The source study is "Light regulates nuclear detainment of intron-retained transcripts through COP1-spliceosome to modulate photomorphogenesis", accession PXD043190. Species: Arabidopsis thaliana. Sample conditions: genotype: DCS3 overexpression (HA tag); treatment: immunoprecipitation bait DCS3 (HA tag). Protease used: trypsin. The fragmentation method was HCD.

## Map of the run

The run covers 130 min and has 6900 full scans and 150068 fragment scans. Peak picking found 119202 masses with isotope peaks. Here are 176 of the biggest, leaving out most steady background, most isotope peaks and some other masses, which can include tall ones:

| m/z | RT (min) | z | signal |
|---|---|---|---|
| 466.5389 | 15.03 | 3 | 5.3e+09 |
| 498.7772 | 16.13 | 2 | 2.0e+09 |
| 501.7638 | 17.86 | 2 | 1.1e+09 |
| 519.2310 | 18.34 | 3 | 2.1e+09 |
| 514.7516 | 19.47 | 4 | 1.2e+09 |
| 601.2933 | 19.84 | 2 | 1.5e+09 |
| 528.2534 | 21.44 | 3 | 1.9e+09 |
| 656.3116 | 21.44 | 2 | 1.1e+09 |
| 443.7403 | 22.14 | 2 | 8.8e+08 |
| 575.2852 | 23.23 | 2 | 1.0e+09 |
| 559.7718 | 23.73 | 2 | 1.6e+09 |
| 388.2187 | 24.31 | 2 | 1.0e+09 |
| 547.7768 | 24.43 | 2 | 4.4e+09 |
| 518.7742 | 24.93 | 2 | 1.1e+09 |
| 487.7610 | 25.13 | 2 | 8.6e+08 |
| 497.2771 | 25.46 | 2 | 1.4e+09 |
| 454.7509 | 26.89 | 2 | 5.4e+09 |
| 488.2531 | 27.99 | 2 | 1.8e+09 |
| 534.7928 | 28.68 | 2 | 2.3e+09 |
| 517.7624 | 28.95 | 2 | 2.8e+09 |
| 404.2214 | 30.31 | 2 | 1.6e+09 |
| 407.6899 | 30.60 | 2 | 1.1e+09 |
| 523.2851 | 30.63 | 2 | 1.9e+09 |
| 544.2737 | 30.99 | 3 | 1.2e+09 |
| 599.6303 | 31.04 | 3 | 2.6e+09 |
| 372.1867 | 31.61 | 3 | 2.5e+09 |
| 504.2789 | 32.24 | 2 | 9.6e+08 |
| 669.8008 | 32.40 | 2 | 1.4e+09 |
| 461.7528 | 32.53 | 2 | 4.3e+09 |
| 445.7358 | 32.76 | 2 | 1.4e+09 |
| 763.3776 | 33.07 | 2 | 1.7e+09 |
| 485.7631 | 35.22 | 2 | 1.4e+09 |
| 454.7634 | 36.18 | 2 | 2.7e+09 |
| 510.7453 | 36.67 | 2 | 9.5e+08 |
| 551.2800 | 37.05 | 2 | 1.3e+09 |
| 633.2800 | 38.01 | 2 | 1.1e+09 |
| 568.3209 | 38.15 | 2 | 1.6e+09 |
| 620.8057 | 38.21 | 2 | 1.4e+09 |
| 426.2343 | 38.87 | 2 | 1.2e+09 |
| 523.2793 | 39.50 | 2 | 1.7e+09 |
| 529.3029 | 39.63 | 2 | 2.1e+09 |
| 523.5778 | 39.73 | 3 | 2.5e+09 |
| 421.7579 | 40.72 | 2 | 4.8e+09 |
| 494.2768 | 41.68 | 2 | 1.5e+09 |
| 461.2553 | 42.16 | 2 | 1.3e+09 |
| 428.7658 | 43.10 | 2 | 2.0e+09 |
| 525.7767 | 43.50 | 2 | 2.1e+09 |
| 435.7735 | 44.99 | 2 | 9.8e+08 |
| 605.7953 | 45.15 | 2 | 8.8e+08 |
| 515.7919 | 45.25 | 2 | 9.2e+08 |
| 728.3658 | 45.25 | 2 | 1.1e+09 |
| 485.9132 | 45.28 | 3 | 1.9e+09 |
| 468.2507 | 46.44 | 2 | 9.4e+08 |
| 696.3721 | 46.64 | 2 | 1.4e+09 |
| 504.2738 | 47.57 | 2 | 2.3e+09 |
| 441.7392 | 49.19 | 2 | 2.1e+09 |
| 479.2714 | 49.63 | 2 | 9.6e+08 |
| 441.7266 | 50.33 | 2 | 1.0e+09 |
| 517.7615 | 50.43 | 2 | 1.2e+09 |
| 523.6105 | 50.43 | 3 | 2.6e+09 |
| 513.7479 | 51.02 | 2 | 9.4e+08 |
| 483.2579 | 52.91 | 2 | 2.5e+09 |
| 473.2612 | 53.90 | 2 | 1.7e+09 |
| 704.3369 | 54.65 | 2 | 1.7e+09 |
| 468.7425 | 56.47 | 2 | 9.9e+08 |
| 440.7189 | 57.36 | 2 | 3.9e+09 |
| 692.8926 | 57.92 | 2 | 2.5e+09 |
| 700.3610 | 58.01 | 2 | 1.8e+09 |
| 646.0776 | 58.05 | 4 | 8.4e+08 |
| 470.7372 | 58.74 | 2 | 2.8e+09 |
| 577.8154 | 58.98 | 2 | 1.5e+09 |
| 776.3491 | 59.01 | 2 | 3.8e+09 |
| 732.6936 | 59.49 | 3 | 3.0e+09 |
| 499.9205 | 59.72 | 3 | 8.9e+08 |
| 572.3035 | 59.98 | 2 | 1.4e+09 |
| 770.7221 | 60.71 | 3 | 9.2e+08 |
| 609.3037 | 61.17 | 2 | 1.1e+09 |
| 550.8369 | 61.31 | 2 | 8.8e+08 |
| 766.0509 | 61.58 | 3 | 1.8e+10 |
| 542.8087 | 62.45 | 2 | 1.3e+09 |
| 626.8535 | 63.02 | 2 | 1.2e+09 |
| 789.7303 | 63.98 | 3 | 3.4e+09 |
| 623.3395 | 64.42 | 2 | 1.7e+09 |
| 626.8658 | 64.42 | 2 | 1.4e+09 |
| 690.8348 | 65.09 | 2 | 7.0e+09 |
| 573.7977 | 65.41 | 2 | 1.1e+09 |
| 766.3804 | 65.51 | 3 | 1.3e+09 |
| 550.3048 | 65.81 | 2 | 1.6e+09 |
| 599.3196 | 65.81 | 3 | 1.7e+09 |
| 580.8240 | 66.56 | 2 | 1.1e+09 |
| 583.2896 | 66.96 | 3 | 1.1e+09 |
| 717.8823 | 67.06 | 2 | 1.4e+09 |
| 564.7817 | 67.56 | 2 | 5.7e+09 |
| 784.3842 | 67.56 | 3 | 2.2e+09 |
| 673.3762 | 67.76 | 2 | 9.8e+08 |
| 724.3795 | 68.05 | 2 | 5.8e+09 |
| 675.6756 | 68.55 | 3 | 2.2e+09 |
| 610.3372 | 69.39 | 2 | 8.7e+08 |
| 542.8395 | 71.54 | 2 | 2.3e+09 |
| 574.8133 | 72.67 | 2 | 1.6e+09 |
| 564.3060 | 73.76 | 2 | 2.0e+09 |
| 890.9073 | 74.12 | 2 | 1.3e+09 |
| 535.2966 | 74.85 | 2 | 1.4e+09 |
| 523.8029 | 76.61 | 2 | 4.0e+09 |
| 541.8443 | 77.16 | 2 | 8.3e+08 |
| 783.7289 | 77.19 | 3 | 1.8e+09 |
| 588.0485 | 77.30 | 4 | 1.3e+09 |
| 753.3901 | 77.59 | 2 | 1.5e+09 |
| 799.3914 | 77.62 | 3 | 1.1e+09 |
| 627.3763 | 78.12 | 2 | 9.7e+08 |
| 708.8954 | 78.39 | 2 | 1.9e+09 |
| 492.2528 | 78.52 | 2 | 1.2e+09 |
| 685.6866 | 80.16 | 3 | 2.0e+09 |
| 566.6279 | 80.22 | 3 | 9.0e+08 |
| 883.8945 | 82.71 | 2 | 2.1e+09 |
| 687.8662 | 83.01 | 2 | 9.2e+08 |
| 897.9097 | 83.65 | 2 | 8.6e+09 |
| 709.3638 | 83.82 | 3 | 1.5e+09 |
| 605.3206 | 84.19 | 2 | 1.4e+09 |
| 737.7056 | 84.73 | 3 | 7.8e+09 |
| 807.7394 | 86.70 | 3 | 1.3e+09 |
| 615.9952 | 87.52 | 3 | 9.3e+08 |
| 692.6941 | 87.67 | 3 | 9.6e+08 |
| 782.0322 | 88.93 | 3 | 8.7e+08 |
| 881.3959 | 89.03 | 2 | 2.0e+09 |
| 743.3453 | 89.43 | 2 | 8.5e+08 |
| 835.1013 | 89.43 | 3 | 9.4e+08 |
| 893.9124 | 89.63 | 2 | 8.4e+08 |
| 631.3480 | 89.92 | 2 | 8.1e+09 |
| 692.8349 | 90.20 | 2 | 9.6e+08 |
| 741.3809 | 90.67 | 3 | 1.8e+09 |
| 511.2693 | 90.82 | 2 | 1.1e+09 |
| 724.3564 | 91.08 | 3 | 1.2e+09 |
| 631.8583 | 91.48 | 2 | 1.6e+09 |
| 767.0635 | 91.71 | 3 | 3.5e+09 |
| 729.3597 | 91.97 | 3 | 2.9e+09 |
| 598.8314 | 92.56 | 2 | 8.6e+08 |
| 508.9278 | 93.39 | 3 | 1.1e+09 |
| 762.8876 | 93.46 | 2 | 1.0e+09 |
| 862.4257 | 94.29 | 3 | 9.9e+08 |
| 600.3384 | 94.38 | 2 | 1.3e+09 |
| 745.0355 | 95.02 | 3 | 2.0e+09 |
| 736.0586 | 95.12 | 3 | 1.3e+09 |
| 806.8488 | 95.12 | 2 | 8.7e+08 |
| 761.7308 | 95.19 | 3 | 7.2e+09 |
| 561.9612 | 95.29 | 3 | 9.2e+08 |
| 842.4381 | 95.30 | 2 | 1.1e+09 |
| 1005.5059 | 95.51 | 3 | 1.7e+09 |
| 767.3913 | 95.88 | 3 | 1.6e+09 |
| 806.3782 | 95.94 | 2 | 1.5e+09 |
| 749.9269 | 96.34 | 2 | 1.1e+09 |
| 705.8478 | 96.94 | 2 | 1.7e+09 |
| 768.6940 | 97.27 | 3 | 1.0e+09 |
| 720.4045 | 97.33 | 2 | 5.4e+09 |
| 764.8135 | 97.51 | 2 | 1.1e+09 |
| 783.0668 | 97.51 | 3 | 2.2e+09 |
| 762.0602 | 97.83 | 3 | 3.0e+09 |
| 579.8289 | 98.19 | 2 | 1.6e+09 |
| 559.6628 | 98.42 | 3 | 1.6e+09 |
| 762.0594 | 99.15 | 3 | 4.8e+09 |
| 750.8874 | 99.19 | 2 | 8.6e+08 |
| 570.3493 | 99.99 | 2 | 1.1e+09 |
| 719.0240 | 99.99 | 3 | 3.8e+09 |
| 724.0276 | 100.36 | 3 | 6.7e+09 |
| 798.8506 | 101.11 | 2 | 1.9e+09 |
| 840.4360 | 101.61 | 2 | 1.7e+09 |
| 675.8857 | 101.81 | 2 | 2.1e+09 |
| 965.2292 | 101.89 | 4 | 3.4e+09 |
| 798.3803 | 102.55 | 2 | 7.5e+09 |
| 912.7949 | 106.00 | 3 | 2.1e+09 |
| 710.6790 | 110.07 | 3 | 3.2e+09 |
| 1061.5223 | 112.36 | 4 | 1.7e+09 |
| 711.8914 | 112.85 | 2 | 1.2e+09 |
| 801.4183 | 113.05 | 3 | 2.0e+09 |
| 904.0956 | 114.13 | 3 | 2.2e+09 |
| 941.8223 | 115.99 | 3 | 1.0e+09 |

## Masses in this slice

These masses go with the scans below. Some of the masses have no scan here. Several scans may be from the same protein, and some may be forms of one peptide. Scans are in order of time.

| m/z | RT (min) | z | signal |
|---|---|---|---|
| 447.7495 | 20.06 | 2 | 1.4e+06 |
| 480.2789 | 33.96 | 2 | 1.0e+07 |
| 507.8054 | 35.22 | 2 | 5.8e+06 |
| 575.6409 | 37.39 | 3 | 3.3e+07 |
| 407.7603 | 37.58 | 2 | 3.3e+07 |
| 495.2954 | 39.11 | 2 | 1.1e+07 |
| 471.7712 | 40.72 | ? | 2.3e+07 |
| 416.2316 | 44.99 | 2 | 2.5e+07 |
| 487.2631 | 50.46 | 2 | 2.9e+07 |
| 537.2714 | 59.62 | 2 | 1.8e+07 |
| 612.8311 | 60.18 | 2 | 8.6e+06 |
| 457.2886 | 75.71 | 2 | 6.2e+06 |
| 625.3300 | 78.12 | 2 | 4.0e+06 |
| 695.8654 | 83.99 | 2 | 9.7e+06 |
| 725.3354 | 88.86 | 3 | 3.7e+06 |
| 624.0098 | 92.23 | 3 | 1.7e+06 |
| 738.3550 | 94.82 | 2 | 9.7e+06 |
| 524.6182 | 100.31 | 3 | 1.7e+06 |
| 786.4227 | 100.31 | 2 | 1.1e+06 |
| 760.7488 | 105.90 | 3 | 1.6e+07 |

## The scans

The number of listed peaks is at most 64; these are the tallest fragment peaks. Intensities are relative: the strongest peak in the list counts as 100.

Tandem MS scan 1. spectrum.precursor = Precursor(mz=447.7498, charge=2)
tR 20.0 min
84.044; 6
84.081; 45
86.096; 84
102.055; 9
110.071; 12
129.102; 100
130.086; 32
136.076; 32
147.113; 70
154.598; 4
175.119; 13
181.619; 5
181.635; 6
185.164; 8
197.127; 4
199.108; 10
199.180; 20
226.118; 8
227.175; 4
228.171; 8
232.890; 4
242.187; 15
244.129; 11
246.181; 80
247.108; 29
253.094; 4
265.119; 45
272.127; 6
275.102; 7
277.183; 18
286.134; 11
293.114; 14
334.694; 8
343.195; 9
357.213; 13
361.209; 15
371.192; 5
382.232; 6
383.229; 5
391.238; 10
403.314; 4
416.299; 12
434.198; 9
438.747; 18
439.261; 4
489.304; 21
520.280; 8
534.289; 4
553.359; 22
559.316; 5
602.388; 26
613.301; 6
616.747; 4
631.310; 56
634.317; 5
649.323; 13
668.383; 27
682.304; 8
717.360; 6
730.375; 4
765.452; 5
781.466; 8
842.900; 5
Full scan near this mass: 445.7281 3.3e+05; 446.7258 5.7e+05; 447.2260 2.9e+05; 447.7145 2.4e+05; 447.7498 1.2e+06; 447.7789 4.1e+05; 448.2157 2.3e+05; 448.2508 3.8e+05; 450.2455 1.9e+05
Fragment assignments: y1 147.113, y2 246.181, y3 361.209, y4 489.304, y5 602.388, y6 765.452, y6++ 383.229, b2 293.114, b4 534.289, b5 649.323, y1-H2O 129.102, y1-NH3 130.086, y2-H2O 228.171, y3-H2O 343.195, b2-H2O 275.102, b5-H2O 631.310, b6-H2O 730.375, a1 102.055, a2 265.119, precursor-H2O++ 438.747, internal-LK 242.187, internal-KD 244.129, internal-LKD 357.213, internal-YLKD 520.280, immonium E-H2O 84.044, immonium K-NH3 84.081, immonium L/I 86.096, immonium Y 136.076
Suggested sequence: EYLKDVK [strong]

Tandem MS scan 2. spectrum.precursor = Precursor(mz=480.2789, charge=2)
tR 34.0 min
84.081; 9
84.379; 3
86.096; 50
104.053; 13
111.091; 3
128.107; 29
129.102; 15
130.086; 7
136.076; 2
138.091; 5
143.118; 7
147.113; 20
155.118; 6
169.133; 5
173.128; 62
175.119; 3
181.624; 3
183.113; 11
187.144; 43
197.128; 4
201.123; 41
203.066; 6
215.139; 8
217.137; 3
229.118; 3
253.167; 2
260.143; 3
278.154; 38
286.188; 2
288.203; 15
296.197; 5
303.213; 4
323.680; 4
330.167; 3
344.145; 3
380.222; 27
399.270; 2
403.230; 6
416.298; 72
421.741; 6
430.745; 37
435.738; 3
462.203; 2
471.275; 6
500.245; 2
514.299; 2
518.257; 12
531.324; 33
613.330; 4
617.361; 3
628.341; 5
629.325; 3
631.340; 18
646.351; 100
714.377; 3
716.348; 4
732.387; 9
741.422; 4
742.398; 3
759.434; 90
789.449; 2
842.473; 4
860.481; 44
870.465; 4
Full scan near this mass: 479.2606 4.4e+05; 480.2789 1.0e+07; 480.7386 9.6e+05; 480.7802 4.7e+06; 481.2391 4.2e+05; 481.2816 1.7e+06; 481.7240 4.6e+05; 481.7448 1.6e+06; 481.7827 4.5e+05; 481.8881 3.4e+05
Fragment assignments: y1 147.113, y2 303.213, y3 416.298, y4 531.324, y5 646.351, y5++ 323.680, y6 759.434, y6++ 380.222, y7 860.481, y7++ 430.745, b2 201.123, y1-H2O 129.102, y1-NH3 130.086, y2-NH3 286.188, y3-NH3 399.270, y4-NH3 514.299, y5-H2O 628.341, y5-NH3 629.325, y6-H2O 741.422, y7-H2O 842.473, y7-H2O++ 421.741, b2-H2O 183.113, b3-H2O 296.197, a2 173.128, precursor-H2O++ 471.275, internal-TI-CO 187.144, internal-TI-H2O 197.128, internal-TI 215.139, internal-ID 229.118, internal-TID 330.167, internal-IDD 344.145, internal-DDLR 500.245, immonium K-NH3 84.081, immonium L/I 86.096
Suggested sequence: VTIDDLRK [very strong]

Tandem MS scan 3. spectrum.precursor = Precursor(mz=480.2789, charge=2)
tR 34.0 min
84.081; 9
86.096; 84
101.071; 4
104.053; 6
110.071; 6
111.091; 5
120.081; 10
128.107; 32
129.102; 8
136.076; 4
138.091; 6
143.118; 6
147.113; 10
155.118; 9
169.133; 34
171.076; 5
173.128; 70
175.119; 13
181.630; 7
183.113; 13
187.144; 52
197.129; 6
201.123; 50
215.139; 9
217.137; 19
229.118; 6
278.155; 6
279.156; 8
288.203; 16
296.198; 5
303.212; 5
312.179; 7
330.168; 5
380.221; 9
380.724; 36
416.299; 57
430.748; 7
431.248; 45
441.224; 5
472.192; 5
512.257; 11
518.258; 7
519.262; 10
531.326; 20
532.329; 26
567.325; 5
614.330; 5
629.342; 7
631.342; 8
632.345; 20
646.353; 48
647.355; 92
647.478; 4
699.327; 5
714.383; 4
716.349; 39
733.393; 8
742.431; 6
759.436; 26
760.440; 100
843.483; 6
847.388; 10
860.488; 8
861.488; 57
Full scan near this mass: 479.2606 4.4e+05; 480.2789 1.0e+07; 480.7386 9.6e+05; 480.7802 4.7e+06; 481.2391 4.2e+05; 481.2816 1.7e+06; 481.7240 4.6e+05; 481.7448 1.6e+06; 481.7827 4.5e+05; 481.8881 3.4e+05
The same precursor as scan 2 and at about the same time. The peaks in common include scan 2's y2, y3, y4, y5, y6, y6++, y7 and y7++.
Fragment assignments: y1 147.113, y2 303.212, y3 416.299, y4 531.326, y5 646.353, y6 759.436, y6++ 380.221, y7 860.488, y7++ 430.748, b2 201.123, y1-H2O 129.102, b2-H2O 183.113, b3-H2O 296.198, a2 173.128, internal-TID 330.168, immonium K-NH3 84.081, immonium L/I 86.096
Suggested sequence: VTIDDLRK [very strong]

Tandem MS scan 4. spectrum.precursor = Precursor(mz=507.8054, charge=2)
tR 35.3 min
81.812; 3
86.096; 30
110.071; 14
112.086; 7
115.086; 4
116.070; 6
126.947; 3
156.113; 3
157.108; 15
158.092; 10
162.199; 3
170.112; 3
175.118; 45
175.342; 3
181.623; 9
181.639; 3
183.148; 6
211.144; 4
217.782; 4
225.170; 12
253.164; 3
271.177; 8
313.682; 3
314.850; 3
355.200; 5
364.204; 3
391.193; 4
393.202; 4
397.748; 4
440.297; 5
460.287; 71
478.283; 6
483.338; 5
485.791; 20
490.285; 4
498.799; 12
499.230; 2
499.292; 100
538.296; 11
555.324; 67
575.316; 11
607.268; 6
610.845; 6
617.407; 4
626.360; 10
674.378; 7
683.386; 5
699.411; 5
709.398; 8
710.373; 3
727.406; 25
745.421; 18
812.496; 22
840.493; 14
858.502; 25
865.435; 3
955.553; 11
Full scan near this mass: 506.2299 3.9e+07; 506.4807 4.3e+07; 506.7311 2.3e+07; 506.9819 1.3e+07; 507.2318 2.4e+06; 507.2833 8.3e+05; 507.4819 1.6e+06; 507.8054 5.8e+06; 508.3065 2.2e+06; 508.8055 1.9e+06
Fragment assignments: y1 175.118, y4 460.287, y5 575.316, y6 674.378, y7 745.421, y8 858.502, b4 440.297, b5 555.324, b6 626.360, b6++ 313.682, b7 727.406, b7++ 364.204, b8 840.493, y1-H2O 157.108, y1-NH3 158.092, y2-NH3 271.177, b2-NH3 253.164, b5-NH3 538.296, b7-H2O 709.398, b7-NH3 710.373, b7-H2O++ 355.200, a7 699.411, a8 812.496, precursor-H2O++ 498.799, precursor-NH3++ 499.292, immonium L/I 86.096, immonium R-NH3 112.086
Suggested sequence: RLAVDATLR [very strong]

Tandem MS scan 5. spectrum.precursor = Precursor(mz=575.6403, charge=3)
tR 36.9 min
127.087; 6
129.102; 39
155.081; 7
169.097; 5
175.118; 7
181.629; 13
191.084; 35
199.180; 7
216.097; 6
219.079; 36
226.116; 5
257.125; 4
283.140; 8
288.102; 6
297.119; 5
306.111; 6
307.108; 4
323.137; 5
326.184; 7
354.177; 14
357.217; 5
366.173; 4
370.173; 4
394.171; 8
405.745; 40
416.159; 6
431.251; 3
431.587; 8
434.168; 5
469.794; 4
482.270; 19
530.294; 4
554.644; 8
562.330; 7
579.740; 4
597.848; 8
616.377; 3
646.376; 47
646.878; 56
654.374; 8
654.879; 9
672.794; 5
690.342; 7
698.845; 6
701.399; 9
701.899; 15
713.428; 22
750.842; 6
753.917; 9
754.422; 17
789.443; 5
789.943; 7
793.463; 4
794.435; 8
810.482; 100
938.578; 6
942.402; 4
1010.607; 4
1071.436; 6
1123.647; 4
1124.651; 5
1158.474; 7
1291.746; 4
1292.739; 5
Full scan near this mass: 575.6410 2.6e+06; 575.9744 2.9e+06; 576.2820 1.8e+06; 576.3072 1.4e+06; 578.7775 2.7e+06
Fragment assignments: y1 175.118, y5 616.377, y6 713.428, y6++ 357.217, y7 810.482, y7++ 405.745, y8 938.578, y8++ 469.794, y11 1123.647, y11++ 562.330, y12++ 597.848, y13 1291.746, y13++ 646.376, y15++ 753.917, y16++ 789.443, b2 219.079, b3 306.111, b4 434.168, y7-NH3 793.463, y14-H2O++ 701.399, y14-NH3++ 701.899, b2-CH4SO 155.081, b3-H2O 288.102, b4-CH4SO 370.173, b4-H2O 416.159, a2 191.084, internal-PA 169.097, internal-SQ 216.097, internal-QP 226.116, internal-AGGA 257.125, internal-PAGG 283.140, internal-QPAG 354.177, internal-PAGGAK 482.270, y13++ isotope 646.878, y16++ isotope 789.943, y11 isotope 1124.651, y13 isotope 1292.739
Suggested sequence: M(ox)ASQPAGGAKPPTVQIR [very strong]

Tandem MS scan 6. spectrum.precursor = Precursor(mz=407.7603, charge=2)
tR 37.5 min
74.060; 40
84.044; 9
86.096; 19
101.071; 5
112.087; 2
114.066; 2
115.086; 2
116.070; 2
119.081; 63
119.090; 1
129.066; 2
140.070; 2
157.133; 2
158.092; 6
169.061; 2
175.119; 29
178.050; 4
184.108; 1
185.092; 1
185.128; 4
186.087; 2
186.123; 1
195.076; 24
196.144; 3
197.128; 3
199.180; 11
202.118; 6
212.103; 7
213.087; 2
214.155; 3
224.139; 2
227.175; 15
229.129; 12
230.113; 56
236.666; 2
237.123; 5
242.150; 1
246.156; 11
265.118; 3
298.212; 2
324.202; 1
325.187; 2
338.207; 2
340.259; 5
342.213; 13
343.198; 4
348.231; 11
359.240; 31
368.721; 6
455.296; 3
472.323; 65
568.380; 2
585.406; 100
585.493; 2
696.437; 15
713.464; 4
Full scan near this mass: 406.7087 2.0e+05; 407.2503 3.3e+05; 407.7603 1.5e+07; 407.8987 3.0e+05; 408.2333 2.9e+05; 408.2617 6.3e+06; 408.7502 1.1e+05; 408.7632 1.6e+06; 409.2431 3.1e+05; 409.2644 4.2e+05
Fragment assignments: y1 175.119, y2 246.156, y3 359.240, y4 472.323, y4++ 236.666, y5 585.406, y6 713.464, b2 230.113, b3 343.198, y1-NH3 158.092, y2-NH3 229.129, y3-NH3 342.213, y4-NH3 455.296, y5-NH3 568.380, y6-NH3 696.437, b2-H2O 212.103, b2-NH3 213.087, b3-H2O 325.187, a1 74.060, a2 202.118, internal-LA-CO 157.133, internal-LA 185.128, internal-II-CO 199.180, internal-QI-CO 214.155, internal-II 227.175, internal-QI 242.150, internal-ILA 298.212, internal-IIL 340.259, immonium Q-NH3 84.044, immonium L/I 86.096, immonium Q 101.071, immonium R-NH3 112.087
Suggested sequence: TQIILAR [very strong]

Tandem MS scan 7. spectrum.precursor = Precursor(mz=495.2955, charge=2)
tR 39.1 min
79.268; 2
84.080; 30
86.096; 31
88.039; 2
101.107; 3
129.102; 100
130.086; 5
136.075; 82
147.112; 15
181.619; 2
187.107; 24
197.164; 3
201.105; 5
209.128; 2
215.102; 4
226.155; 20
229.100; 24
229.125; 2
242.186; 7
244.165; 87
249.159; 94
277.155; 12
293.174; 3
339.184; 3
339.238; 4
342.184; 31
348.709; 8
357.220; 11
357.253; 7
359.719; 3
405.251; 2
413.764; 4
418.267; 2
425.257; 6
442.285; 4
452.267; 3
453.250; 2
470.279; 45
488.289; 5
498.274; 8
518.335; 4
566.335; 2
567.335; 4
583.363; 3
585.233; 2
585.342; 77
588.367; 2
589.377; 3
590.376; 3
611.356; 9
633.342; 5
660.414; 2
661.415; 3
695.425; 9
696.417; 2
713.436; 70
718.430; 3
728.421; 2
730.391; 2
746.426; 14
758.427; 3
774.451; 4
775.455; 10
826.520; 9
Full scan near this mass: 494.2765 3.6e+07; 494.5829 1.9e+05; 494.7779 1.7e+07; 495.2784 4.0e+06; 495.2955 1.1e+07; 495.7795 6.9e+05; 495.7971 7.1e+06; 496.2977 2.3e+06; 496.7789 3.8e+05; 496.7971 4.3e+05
Fragment assignments: y1 147.112, y2 244.165, y4 488.289, y5 585.342, y5++ 293.174, y6 713.436, y6++ 357.220, y7 826.520, y7++ 413.764, b2 277.155, b3 405.251, b5 633.342, b6 746.426, y1-H2O 129.102, y1-NH3 130.086, y2-H2O 226.155, y3-H2O 339.238, y4-H2O 470.279, y6-NH3++ 348.709, b6-H2O 728.421, a2 249.159, a6 718.430, internal-PM-CO 201.105, internal-PM 229.100, internal-IK 242.186, internal-PML 342.184, immonium K-NH3 84.080, immonium L/I 86.096, immonium K 101.107, immonium Y 136.075
Suggested sequence: YIKPMLPK [very strong]

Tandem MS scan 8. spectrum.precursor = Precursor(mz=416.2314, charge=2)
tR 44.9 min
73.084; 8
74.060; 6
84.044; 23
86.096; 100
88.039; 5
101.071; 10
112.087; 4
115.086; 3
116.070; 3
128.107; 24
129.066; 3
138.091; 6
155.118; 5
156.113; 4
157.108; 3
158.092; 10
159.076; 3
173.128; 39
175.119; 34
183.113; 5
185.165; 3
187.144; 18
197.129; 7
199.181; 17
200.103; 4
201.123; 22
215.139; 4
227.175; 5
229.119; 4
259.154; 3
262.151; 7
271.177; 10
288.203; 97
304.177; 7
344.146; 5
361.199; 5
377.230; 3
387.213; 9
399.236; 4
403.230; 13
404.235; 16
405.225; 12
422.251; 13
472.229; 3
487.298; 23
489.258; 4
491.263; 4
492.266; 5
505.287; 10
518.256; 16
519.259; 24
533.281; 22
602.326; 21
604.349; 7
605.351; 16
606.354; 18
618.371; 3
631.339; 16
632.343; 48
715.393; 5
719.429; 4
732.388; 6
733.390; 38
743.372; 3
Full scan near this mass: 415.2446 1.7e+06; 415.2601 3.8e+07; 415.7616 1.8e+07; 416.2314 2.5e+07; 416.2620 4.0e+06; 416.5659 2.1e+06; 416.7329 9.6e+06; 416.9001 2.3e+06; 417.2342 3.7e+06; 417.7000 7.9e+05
Relative to scan 2, this peptide measures about 128.10 Da lighter. Shared peaks include that scan's b2. Shifted by that mass: that scan's y2 to 175.119 (y1 here), y3 to 288.203 (y2 here), y4 to 403.230 (y3 here), y5 to 518.256 (y4 here), y6 to 631.339 (y5 here).
Fragment assignments: y1 175.119, y2 288.203, y3 403.230, y4 518.256, y5 631.339, y6 732.388, b2 201.123, y1-H2O 157.108, y1-NH3 158.092, y2-NH3 271.177, b2-H2O 183.113, a2 173.128, internal-TI-CO 187.144, internal-TI-H2O 197.129, internal-TI 215.139, internal-ID 229.119, internal-IDD 344.146, immonium T 74.060, immonium L/I 86.096, immonium D 88.039, immonium R-NH3 112.087
Suggested sequence: VTIDDLR [very strong]

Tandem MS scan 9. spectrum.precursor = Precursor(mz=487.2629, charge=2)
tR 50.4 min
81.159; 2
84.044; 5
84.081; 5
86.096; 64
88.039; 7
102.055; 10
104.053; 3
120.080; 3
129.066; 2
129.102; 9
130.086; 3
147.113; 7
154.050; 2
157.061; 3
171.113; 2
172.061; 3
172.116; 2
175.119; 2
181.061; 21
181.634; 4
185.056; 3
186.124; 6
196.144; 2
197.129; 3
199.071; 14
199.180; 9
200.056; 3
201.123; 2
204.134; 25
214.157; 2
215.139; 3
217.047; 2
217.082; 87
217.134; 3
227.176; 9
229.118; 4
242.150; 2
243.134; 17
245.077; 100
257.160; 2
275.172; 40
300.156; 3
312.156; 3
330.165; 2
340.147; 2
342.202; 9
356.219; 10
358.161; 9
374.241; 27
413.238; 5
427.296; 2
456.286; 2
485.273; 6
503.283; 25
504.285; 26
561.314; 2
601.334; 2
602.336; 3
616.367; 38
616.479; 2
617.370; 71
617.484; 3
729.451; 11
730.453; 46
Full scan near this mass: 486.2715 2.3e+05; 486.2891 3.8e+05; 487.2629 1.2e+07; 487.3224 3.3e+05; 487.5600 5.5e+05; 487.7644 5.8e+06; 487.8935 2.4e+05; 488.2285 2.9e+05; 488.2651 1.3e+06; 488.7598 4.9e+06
Fragment assignments: y1 147.113, y2 204.134, y3 275.172, y4 374.241, y5 503.283, y6 616.367, y7 729.451, b2 245.077, b3 358.161, y1-H2O 129.102, y1-NH3 130.086, y2-H2O 186.124, y3-H2O 257.160, y5-H2O 485.273, b3-H2O 340.147, a1 88.039, a2 217.082, a3 330.165, internal-AG 129.066, internal-VA 171.113, internal-IL-CO 199.180, internal-EV-CO 201.123, internal-EI-CO 215.139, internal-IL 227.176, internal-EV 229.118, internal-EI 243.134, internal-EVA 300.156, internal-LEV 342.202, internal-EIL 356.219, internal-LEVA 413.238, immonium E-H2O 84.044, immonium K-NH3 84.081, immonium L/I 86.096, immonium E 102.055
Suggested sequence: DEILEVAGK [very strong]

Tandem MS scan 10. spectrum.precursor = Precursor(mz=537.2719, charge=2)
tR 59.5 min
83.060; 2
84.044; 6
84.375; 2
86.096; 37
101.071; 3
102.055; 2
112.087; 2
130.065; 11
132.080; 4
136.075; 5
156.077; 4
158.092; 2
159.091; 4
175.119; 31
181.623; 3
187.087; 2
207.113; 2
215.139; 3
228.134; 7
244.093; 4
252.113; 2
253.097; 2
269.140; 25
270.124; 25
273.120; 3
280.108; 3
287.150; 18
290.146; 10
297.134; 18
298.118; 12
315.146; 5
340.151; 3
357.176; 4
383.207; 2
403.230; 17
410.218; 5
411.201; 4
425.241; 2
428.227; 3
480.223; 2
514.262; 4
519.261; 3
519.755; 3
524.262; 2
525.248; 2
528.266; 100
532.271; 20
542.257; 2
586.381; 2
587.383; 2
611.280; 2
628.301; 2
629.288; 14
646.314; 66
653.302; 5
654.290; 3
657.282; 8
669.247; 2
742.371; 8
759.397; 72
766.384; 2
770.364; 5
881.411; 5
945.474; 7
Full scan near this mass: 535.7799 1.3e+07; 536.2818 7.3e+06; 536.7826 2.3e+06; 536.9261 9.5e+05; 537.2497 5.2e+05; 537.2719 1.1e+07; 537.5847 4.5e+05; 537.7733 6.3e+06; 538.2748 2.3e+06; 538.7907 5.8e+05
Fragment assignments: y1 175.119, y2 290.146, y3 403.230, y4 532.271, y5 646.314, y6 759.397, y7 945.474, b2 315.146, b3 428.227, y1-NH3 158.092, y2-NH3 273.120, y4-H2O 514.262, y5-H2O 628.301, y5-NH3 629.288, y6-NH3 742.371, b2-H2O 297.134, b2-NH3 298.118, b3-H2O 410.218, b3-NH3 411.201, b4-H2O 524.262, b4-NH3 525.248, b5-H2O 653.302, b5-NH3 654.290, b6-H2O 766.384, b7-H2O 881.411, a1 101.071, a2 287.150, precursor-H2O++ 528.266, internal-LN 228.134, internal-NE 244.093, internal-LNE 357.176, immonium E-H2O 84.044, immonium L/I 86.096, immonium E 102.055, immonium R-NH3 112.087, immonium W 159.091
Suggested sequence: QWLNEIDR [very strong]

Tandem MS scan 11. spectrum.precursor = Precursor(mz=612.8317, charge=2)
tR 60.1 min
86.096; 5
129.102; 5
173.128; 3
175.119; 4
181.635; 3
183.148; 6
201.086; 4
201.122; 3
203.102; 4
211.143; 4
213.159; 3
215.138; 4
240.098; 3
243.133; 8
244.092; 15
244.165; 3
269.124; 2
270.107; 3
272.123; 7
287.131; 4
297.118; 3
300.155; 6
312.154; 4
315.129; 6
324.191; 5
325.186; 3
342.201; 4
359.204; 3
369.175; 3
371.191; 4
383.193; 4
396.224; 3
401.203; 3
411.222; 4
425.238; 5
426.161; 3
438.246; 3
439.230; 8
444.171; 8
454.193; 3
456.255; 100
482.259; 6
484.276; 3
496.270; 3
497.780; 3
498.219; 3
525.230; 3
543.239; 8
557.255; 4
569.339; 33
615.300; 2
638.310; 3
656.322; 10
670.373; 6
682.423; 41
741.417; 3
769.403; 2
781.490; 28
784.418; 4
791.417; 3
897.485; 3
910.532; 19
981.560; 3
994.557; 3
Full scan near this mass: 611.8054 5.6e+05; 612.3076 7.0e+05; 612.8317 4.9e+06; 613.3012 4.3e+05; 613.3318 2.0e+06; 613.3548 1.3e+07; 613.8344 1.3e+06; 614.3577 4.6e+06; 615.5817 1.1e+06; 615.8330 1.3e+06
Fragment assignments: y1 175.119, y3 359.204, y4 456.255, y5 569.339, y6 682.423, y7 781.490, y8 910.532, b3 244.092, b4 315.129, b5 444.171, b6 543.239, b7 656.322, b8 769.403, y4-H2O 438.246, y4-NH3 439.230, b4-H2O 297.118, b5-H2O 426.161, b6-H2O 525.230, b7-H2O 638.310, a8 741.417, internal-LP-CO 183.148, internal-AE 201.086, internal-LP 211.143, internal-VL 213.159, internal-AAE 272.123, internal-AEV 300.155, internal-EVL-H2O 324.191, internal-EVL 342.201, internal-AAEV 371.191, immonium L/I 86.096
Suggested sequence: GDAAEVLLPPSR [very strong]

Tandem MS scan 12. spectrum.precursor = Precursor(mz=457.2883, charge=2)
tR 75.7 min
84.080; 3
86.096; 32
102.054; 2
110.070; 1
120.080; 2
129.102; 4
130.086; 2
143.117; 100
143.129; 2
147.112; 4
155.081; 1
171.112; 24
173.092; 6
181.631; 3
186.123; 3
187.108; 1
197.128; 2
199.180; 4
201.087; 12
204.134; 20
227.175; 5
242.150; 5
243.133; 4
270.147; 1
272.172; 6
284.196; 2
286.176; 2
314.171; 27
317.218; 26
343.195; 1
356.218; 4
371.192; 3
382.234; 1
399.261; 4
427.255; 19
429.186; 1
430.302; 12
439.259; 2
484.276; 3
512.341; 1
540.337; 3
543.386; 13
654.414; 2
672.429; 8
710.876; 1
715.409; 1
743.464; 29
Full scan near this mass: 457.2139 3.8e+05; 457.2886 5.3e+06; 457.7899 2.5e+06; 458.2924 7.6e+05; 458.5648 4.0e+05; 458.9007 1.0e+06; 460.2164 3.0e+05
Fragment assignments: y1 147.112, y2 204.134, y3 317.218, y4 430.302, y5 543.386, y6 672.429, b2 242.150, b3 371.192, b4 484.276, y1-H2O 129.102, y1-NH3 130.086, y2-H2O 186.123, y2-NH3 187.108, y6-H2O 654.414, a3 343.195, internal-LLG 284.196, internal-LEL 356.218, immonium K-NH3 84.080, immonium L/I 86.096, immonium E 102.054
Suggested sequence: QLELLLGK [strong]

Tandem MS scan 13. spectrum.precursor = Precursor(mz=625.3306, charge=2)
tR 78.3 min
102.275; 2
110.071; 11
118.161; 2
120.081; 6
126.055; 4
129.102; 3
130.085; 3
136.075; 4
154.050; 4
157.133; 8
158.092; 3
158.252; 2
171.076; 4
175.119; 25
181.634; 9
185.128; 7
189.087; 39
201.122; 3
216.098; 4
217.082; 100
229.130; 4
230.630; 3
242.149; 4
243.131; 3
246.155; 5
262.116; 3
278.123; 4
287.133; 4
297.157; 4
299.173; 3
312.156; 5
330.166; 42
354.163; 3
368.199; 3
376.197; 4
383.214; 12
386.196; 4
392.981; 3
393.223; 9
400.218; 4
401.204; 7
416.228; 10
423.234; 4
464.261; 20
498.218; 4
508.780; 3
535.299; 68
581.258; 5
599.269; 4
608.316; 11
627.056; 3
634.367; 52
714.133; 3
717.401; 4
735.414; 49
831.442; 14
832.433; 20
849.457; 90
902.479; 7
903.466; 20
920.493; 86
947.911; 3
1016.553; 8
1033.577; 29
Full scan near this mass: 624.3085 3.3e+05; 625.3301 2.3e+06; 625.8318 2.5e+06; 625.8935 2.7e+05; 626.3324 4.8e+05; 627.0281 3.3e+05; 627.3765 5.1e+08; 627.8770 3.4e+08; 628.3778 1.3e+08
Fragment assignments: y1 175.119, y2 246.155, y3 393.223, y4 464.261, y5 535.299, y6 634.367, y7 735.414, y8 849.457, y9 920.493, y10 1033.577, b2 217.082, b3 330.166, b4 401.204, y1-NH3 158.092, y2-NH3 229.130, y3-NH3 376.197, y7-H2O 717.401, y8-H2O 831.442, y8-NH3 832.433, y8-H2O++ 416.228, y9-H2O 902.479, y9-NH3 903.466, y10-NH3 1016.553, y10-NH3++ 508.780, b3-H2O 312.156, b5-NH3 498.218, b6-NH3 599.269, a2 189.087, internal-LA-CO 157.133, internal-LA 185.128, internal-TV 201.122, internal-NT 216.098, internal-VAA 242.149, internal-ANT 287.133, internal-LAN 299.173, internal-LANT 400.218, immonium F 120.081
Suggested sequence: SELANTVAAFAR [very strong]

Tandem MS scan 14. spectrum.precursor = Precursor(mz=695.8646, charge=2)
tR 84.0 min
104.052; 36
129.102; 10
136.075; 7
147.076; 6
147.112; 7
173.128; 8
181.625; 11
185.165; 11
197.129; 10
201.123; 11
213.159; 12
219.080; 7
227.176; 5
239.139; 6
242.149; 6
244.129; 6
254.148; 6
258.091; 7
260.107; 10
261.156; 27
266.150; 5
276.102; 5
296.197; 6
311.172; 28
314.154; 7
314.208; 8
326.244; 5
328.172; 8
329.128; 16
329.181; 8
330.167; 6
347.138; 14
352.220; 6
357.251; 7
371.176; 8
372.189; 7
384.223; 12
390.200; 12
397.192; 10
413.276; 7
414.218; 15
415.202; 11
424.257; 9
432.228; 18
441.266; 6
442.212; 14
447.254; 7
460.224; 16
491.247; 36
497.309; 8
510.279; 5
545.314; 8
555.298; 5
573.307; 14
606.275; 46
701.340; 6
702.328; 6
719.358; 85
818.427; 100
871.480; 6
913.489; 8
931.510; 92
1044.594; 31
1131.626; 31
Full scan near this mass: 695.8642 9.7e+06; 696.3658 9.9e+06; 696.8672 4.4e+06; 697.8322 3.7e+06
Fragment assignments: y1 147.112, y2 261.156, y3 390.200, y4 491.247, y5 606.275, y6 719.358, y7 818.427, y8 931.510, y9 1044.594, y10 1131.626, b3 260.107, b4 347.138, b5 460.224, b6 573.307, y1-H2O 129.102, y2-NH3 244.129, y3-H2O 372.189, y6-H2O 701.340, y6-NH3 702.328, b4-H2O 329.128, b5-H2O 442.212, b6-H2O 555.298, a5 432.228, a6 545.314, internal-SL-CO 173.128, internal-LV-CO 185.165, internal-SL 201.123, internal-LV 213.159, internal-MS 219.080, internal-LL 227.176, internal-GMS-H2O 258.091, internal-GMS 276.102, internal-SLL-H2O 296.197, internal-SLL 314.208, internal-LLV 326.244, internal-IDT 330.167, internal-SLLV 413.276, immonium M 104.052
Suggested sequence: AGMSLLVIDTENK [very strong]

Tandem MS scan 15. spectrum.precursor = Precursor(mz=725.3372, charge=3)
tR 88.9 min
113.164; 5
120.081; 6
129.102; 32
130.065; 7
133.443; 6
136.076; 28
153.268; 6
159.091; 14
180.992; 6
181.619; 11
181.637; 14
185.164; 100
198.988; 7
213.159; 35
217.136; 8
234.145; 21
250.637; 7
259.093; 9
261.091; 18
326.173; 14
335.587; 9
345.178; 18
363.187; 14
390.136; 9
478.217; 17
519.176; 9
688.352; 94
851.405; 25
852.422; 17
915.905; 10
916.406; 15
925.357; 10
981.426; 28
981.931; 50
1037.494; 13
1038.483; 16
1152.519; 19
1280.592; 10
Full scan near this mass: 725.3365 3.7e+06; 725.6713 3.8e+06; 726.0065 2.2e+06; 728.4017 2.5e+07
Fragment assignments: y2 234.145, y3 363.187, y4 478.217, y6 688.352, y8 1037.494, y9 1152.519, y14++ 915.905, y15++ 981.426, b2 213.159, y1-H2O 129.102, y3-H2O 345.178, a2 185.164, internal-EE 259.093, internal-ME 261.091, internal-PLD 326.173, internal-MEE 390.136, internal-MEEE 519.176, immonium Y 136.076, immonium W 159.091, y14++ isotope 916.406, y15++ isotope 981.931
Suggested sequence: VIMEEEYKDWYPLDESK [very strong]

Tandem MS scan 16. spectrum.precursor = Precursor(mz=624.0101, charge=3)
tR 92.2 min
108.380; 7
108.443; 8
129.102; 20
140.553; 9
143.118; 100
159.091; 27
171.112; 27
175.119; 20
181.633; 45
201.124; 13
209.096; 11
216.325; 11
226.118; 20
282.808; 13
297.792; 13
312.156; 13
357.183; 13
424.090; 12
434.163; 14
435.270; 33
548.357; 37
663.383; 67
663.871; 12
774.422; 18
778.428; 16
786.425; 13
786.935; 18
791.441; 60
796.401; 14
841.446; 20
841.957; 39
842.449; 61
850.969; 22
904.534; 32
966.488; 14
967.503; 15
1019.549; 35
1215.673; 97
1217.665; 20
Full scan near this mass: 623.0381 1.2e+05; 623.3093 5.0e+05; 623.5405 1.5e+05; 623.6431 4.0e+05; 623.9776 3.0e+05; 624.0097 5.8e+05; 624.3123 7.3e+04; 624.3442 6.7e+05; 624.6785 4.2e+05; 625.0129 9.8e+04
Fragment assignments: y1 175.119, y3 435.270, y4 548.357, y5 663.383, y6 791.441, y7 904.534, y8 1019.549, y10 1215.673, y13++ 786.425, b2 171.112, b9 966.488, y6-NH3 774.422, y11-NH3++ 663.871, y14-H2O++ 841.446, y14-NH3++ 841.957, a2 143.118, internal-PVD 312.156
Suggested sequence: AVQNNKPVDLQDLFLR [very strong]

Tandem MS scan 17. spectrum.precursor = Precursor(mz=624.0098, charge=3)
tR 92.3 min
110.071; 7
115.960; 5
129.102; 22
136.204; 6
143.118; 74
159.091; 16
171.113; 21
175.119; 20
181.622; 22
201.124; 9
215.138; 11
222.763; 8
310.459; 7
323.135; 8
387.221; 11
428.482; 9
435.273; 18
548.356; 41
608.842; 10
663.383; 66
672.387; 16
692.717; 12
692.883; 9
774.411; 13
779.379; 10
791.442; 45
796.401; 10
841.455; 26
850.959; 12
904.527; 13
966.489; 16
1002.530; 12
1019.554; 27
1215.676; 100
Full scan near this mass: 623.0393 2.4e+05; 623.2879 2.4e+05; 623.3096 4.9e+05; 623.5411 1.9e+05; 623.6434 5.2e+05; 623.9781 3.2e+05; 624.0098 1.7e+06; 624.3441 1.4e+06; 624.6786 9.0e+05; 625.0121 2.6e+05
The same precursor as scan 16 and at about the same time. Shared peaks include that scan's y1, y3, y4, y5, y6, y7, y8 and y10.
Fragment assignments: y1 175.119, y3 435.273, y4 548.356, y5 663.383, y6 791.442, y7 904.527, y8 1019.554, y10 1215.676, y11++ 672.387, b2 171.113, y6-NH3 774.411, y6-H2O++ 387.221, y8-NH3 1002.530, y14-H2O++ 841.455, a2 143.118
Suggested sequence: AVQNNKPVDLQDLFLR [very strong]

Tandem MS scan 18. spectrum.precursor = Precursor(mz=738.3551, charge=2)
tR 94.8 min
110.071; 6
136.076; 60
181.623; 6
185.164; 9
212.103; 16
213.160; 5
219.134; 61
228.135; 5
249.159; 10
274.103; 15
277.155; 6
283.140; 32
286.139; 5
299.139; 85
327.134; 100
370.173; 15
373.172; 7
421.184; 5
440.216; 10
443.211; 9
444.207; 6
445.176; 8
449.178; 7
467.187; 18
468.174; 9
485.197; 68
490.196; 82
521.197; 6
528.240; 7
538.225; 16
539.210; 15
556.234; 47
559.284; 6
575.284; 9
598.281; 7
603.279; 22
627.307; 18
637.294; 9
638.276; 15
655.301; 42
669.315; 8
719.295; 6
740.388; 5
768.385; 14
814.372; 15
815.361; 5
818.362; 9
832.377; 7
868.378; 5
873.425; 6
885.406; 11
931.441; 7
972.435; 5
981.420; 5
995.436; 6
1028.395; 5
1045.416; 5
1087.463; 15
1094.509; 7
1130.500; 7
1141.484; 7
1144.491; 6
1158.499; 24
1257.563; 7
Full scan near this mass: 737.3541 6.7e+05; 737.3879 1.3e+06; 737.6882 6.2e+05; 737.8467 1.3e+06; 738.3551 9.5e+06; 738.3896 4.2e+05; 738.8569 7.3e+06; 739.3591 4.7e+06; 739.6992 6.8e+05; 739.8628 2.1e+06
Fragment assignments: y2 219.134, y9 873.425, b2 327.134, b3 490.196, b4 603.279, b6 814.372, b7 885.406, b8 972.435, b9 1087.463, b10 1158.499, b11 1257.563, b7-NH3 868.378, b10-NH3 1141.484, a2 299.139, a4 575.284, a10 1130.500, internal-VI-CO 185.164, internal-PN 212.103, internal-VI 213.160, internal-YL-CO 249.159, internal-ASD 274.103, internal-YL 277.155, internal-PNA 283.140, internal-DAV 286.139, internal-SDAV 373.172, internal-YYL 440.216, internal-PNASD 485.197, internal-PNASDA 556.234, immonium Y 136.076
Suggested sequence: YYYLPNASDAVIS [very strong]

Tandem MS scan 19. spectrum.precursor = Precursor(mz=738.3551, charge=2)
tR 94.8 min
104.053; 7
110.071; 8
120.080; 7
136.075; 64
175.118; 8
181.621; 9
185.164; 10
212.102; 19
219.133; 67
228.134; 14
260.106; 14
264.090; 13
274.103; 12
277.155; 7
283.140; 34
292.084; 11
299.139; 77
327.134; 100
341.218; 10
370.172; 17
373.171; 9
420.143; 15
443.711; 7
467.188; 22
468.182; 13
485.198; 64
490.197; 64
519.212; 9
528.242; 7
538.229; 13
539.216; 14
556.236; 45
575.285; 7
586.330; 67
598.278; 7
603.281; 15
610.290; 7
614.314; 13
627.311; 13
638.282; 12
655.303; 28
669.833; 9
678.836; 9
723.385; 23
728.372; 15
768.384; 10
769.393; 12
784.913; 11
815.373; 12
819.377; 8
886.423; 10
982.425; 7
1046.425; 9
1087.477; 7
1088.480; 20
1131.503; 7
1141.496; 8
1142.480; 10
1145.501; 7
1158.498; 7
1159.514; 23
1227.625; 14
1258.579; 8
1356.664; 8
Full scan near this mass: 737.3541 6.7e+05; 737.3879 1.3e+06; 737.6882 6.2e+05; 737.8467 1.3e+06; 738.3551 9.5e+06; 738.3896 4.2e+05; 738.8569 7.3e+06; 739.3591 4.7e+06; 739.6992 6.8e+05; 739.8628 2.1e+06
The same precursor as scan 18 and at about the same time. Shared peaks include that scan's b2, b3, b4, b9 and y2.
Fragment assignments: y2 219.133, b2 327.134, b3 490.197, b4 603.281, b9 1087.477, a2 299.139, a4 575.285, internal-ASD 274.103, internal-PNA 283.140, internal-PNAS 370.172, internal-SDAV 373.171, internal-PNASD 485.198, internal-PNASDA 556.236, immonium Y 136.075
Suggested sequence: YYYLPNASDAVIS [very strong]

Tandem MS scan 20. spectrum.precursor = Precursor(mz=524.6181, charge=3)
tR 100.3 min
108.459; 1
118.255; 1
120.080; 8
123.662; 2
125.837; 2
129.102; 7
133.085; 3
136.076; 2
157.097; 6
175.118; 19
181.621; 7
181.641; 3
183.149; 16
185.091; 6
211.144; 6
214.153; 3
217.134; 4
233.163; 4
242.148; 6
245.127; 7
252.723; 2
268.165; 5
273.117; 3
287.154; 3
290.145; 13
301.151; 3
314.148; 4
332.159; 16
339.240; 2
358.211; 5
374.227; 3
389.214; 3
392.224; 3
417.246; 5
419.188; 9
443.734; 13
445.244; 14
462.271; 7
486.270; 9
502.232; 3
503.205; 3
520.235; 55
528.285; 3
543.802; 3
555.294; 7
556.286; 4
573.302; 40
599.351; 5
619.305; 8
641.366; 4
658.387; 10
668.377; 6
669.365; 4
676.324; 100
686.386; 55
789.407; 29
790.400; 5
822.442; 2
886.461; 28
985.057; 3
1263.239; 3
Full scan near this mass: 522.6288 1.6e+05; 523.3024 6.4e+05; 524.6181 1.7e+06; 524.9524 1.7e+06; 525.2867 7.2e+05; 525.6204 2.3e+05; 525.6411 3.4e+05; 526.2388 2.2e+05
Fragment assignments: y1 175.118, y2 290.145, y3 419.188, y4 520.235, y5 619.305, y6 676.324, y7 789.407, y8 886.461, y8++ 443.734, b2 185.091, b3 332.159, b4 445.244, b5 573.302, b6 686.386, y2-NH3 273.117, y4-NH3 503.205, y5-H2O++ 301.151, b3-H2O 314.148, b5-H2O 555.294, b6-H2O 668.377, b6-NH3 669.365, a2 157.097, a4 417.246, a6 658.387, internal-IP-CO 183.149, internal-IP 211.144, internal-IQ-CO 214.153, internal-PF-CO 217.134, internal-IQ 242.148, internal-PF 245.127, internal-PLG 268.165, internal-PFI 358.211, internal-FIQ 389.214, internal-PFIQ 486.270, internal-PFIQI 599.351, immonium F 120.080
Suggested sequence: SPFIQIPLGVTEDR [very strong]

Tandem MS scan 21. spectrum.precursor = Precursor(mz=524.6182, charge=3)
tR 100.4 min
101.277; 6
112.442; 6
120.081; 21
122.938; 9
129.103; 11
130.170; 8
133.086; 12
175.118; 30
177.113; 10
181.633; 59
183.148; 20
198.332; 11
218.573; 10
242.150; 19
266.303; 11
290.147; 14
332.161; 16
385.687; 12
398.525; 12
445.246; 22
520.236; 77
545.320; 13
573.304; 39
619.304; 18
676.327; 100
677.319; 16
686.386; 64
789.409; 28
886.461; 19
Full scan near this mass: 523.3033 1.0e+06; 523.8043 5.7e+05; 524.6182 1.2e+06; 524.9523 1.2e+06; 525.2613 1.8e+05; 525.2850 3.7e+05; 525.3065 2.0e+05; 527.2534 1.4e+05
The same precursor as scan 20 and at about the same time. The peaks in common include scan 20's b6, y1, y2, y4, y5, y6, y7 and y8.
Fragment assignments: y1 175.118, y2 290.147, y4 520.236, y5 619.304, y6 676.327, y7 789.409, y8 886.461, b3 332.161, b4 445.246, b5 573.304, b6 686.386, internal-IQ 242.150, immonium F 120.081
Suggested sequence: SPFIQIPLGVTEDR [very strong]

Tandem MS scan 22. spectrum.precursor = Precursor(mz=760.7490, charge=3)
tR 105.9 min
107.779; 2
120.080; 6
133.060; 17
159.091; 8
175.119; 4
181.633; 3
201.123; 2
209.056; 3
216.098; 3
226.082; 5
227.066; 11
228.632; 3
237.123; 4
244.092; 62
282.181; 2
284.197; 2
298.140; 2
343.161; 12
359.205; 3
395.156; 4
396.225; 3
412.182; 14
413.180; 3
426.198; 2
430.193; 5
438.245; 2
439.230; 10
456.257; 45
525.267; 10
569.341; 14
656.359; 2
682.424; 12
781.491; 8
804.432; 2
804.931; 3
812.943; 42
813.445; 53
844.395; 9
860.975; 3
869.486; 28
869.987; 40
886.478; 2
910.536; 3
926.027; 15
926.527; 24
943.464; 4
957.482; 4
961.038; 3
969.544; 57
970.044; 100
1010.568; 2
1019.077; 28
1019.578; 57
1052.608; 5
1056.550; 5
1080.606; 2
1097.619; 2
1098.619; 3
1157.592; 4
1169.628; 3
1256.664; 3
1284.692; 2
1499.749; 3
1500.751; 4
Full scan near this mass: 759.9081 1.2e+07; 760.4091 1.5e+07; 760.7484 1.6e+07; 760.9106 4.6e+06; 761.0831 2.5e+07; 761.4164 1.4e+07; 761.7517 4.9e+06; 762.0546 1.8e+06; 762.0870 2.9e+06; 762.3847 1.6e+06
Compared with scan 11, this peptide measures about 1055.58 Da heavier. Recurring here: scan 11's y1, y3, y4, y5, y6, y7 and y8. Shifted by that mass: that scan's b5 to 1499.749 (b14 here).
Fragment assignments: y1 175.119, y3 359.205, y4 456.257, y4++ 228.632, y5 569.341, y6 682.424, y7 781.491, y8 910.536, y10 1052.608, y15++ 812.943, y16++ 869.486, y17++ 926.027, y18++ 969.544, y19++ 1019.077, b2 244.092, b3 343.161, b4 430.193, b6 656.359, b14 1499.749, y4-H2O 438.245, y4-NH3 439.230, y15-NH3++ 804.432, y16-NH3++ 860.975, y18-NH3++ 961.038, y19-NH3++ 1010.568, b2-H2O 226.082, b2-NH3 227.066, b4-H2O 412.182, b5-H2O 525.267, a2 216.098, internal-SI 201.123, immonium F 120.080, y15-NH3++ isotope 804.931, y15++ isotope 813.445, y16++ isotope 869.987, y17++ isotope 926.527, y18++ isotope 970.044, y19++ isotope 1019.578, b14 isotope 1500.751
Suggested sequence: DQVSIIPFRGDAAEVLLPPSR [very strong]

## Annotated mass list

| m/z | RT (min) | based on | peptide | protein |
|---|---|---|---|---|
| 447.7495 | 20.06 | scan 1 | EYLKDVK | CHLD |
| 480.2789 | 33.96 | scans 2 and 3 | VTIDDLRK | CHLD |
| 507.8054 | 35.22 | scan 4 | RLAVDATLR | CHLD |
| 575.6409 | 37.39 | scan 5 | M(ox)ASQPAGGAKPPTVQIR | RABD2B |
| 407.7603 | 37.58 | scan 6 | TQIILAR | CHLD |
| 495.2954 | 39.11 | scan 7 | YIKPMLPK | CHLD |
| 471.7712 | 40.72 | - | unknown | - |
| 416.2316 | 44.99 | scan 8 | VTIDDLR | CHLD |
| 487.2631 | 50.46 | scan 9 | DEILEVAGK | CHLD |
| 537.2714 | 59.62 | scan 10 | QWLNEIDR | RABD2B (or a close relative) |
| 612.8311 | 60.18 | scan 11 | GDAAEVLLPPSR | CHLD |
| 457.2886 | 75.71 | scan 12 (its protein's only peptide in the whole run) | QLELLLGK | ADP-ribosyl cyclase/cyclic ADP-ribose hydrolase (A0A5S9X0S3) (rests on one peptide) |
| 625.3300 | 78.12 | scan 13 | SELANTVAAFAR | SYT5 |
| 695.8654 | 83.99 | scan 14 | AGMSLLVIDTENK | CHLD |
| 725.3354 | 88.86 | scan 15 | VIMEEEYKDWYPLDESK | SYT5 |
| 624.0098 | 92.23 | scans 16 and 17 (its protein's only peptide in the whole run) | AVQNNKPVDLQDLFLR | CYP86A1 (rests on one peptide) |
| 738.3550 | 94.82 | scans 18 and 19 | YYYLPNASDAVIS | CHLD |
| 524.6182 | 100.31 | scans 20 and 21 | SPFIQIPLGVTEDR | CHLD |
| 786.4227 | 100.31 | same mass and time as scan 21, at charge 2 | SPFIQIPLGVTEDR | CHLD |
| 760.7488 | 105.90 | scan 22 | DQVSIIPFRGDAAEVLLPPSR | CHLD |

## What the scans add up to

- Scans 1, 2, 3, 4, 6, 7, 8, 9, 11, 14, 18, 19, 20, 21 and 22: 12 peptides of Magnesium-chelatase subunit ChlD, chloroplastic (CHLD, Q9SJE1). These scans cover residues 175-188, 325-338, 381-388, 499-506, 511-519, 593-613, 693-701, 705-717 and 735-747 of its 760 residues.
- Scans 5 and 10: 2 peptides of Ras-related protein RABD2b (RABD2B, Q9FPJ4). These scans cover residues 101-108 and 173-189 of its 202 residues. 1 of the peptides could also come from a close relative.
- Scans 13 and 15: 2 peptides of Synaptotagmin-5 (SYT5, Q8L706). These scans cover residues 33-44 and 525-541 of its 560 residues.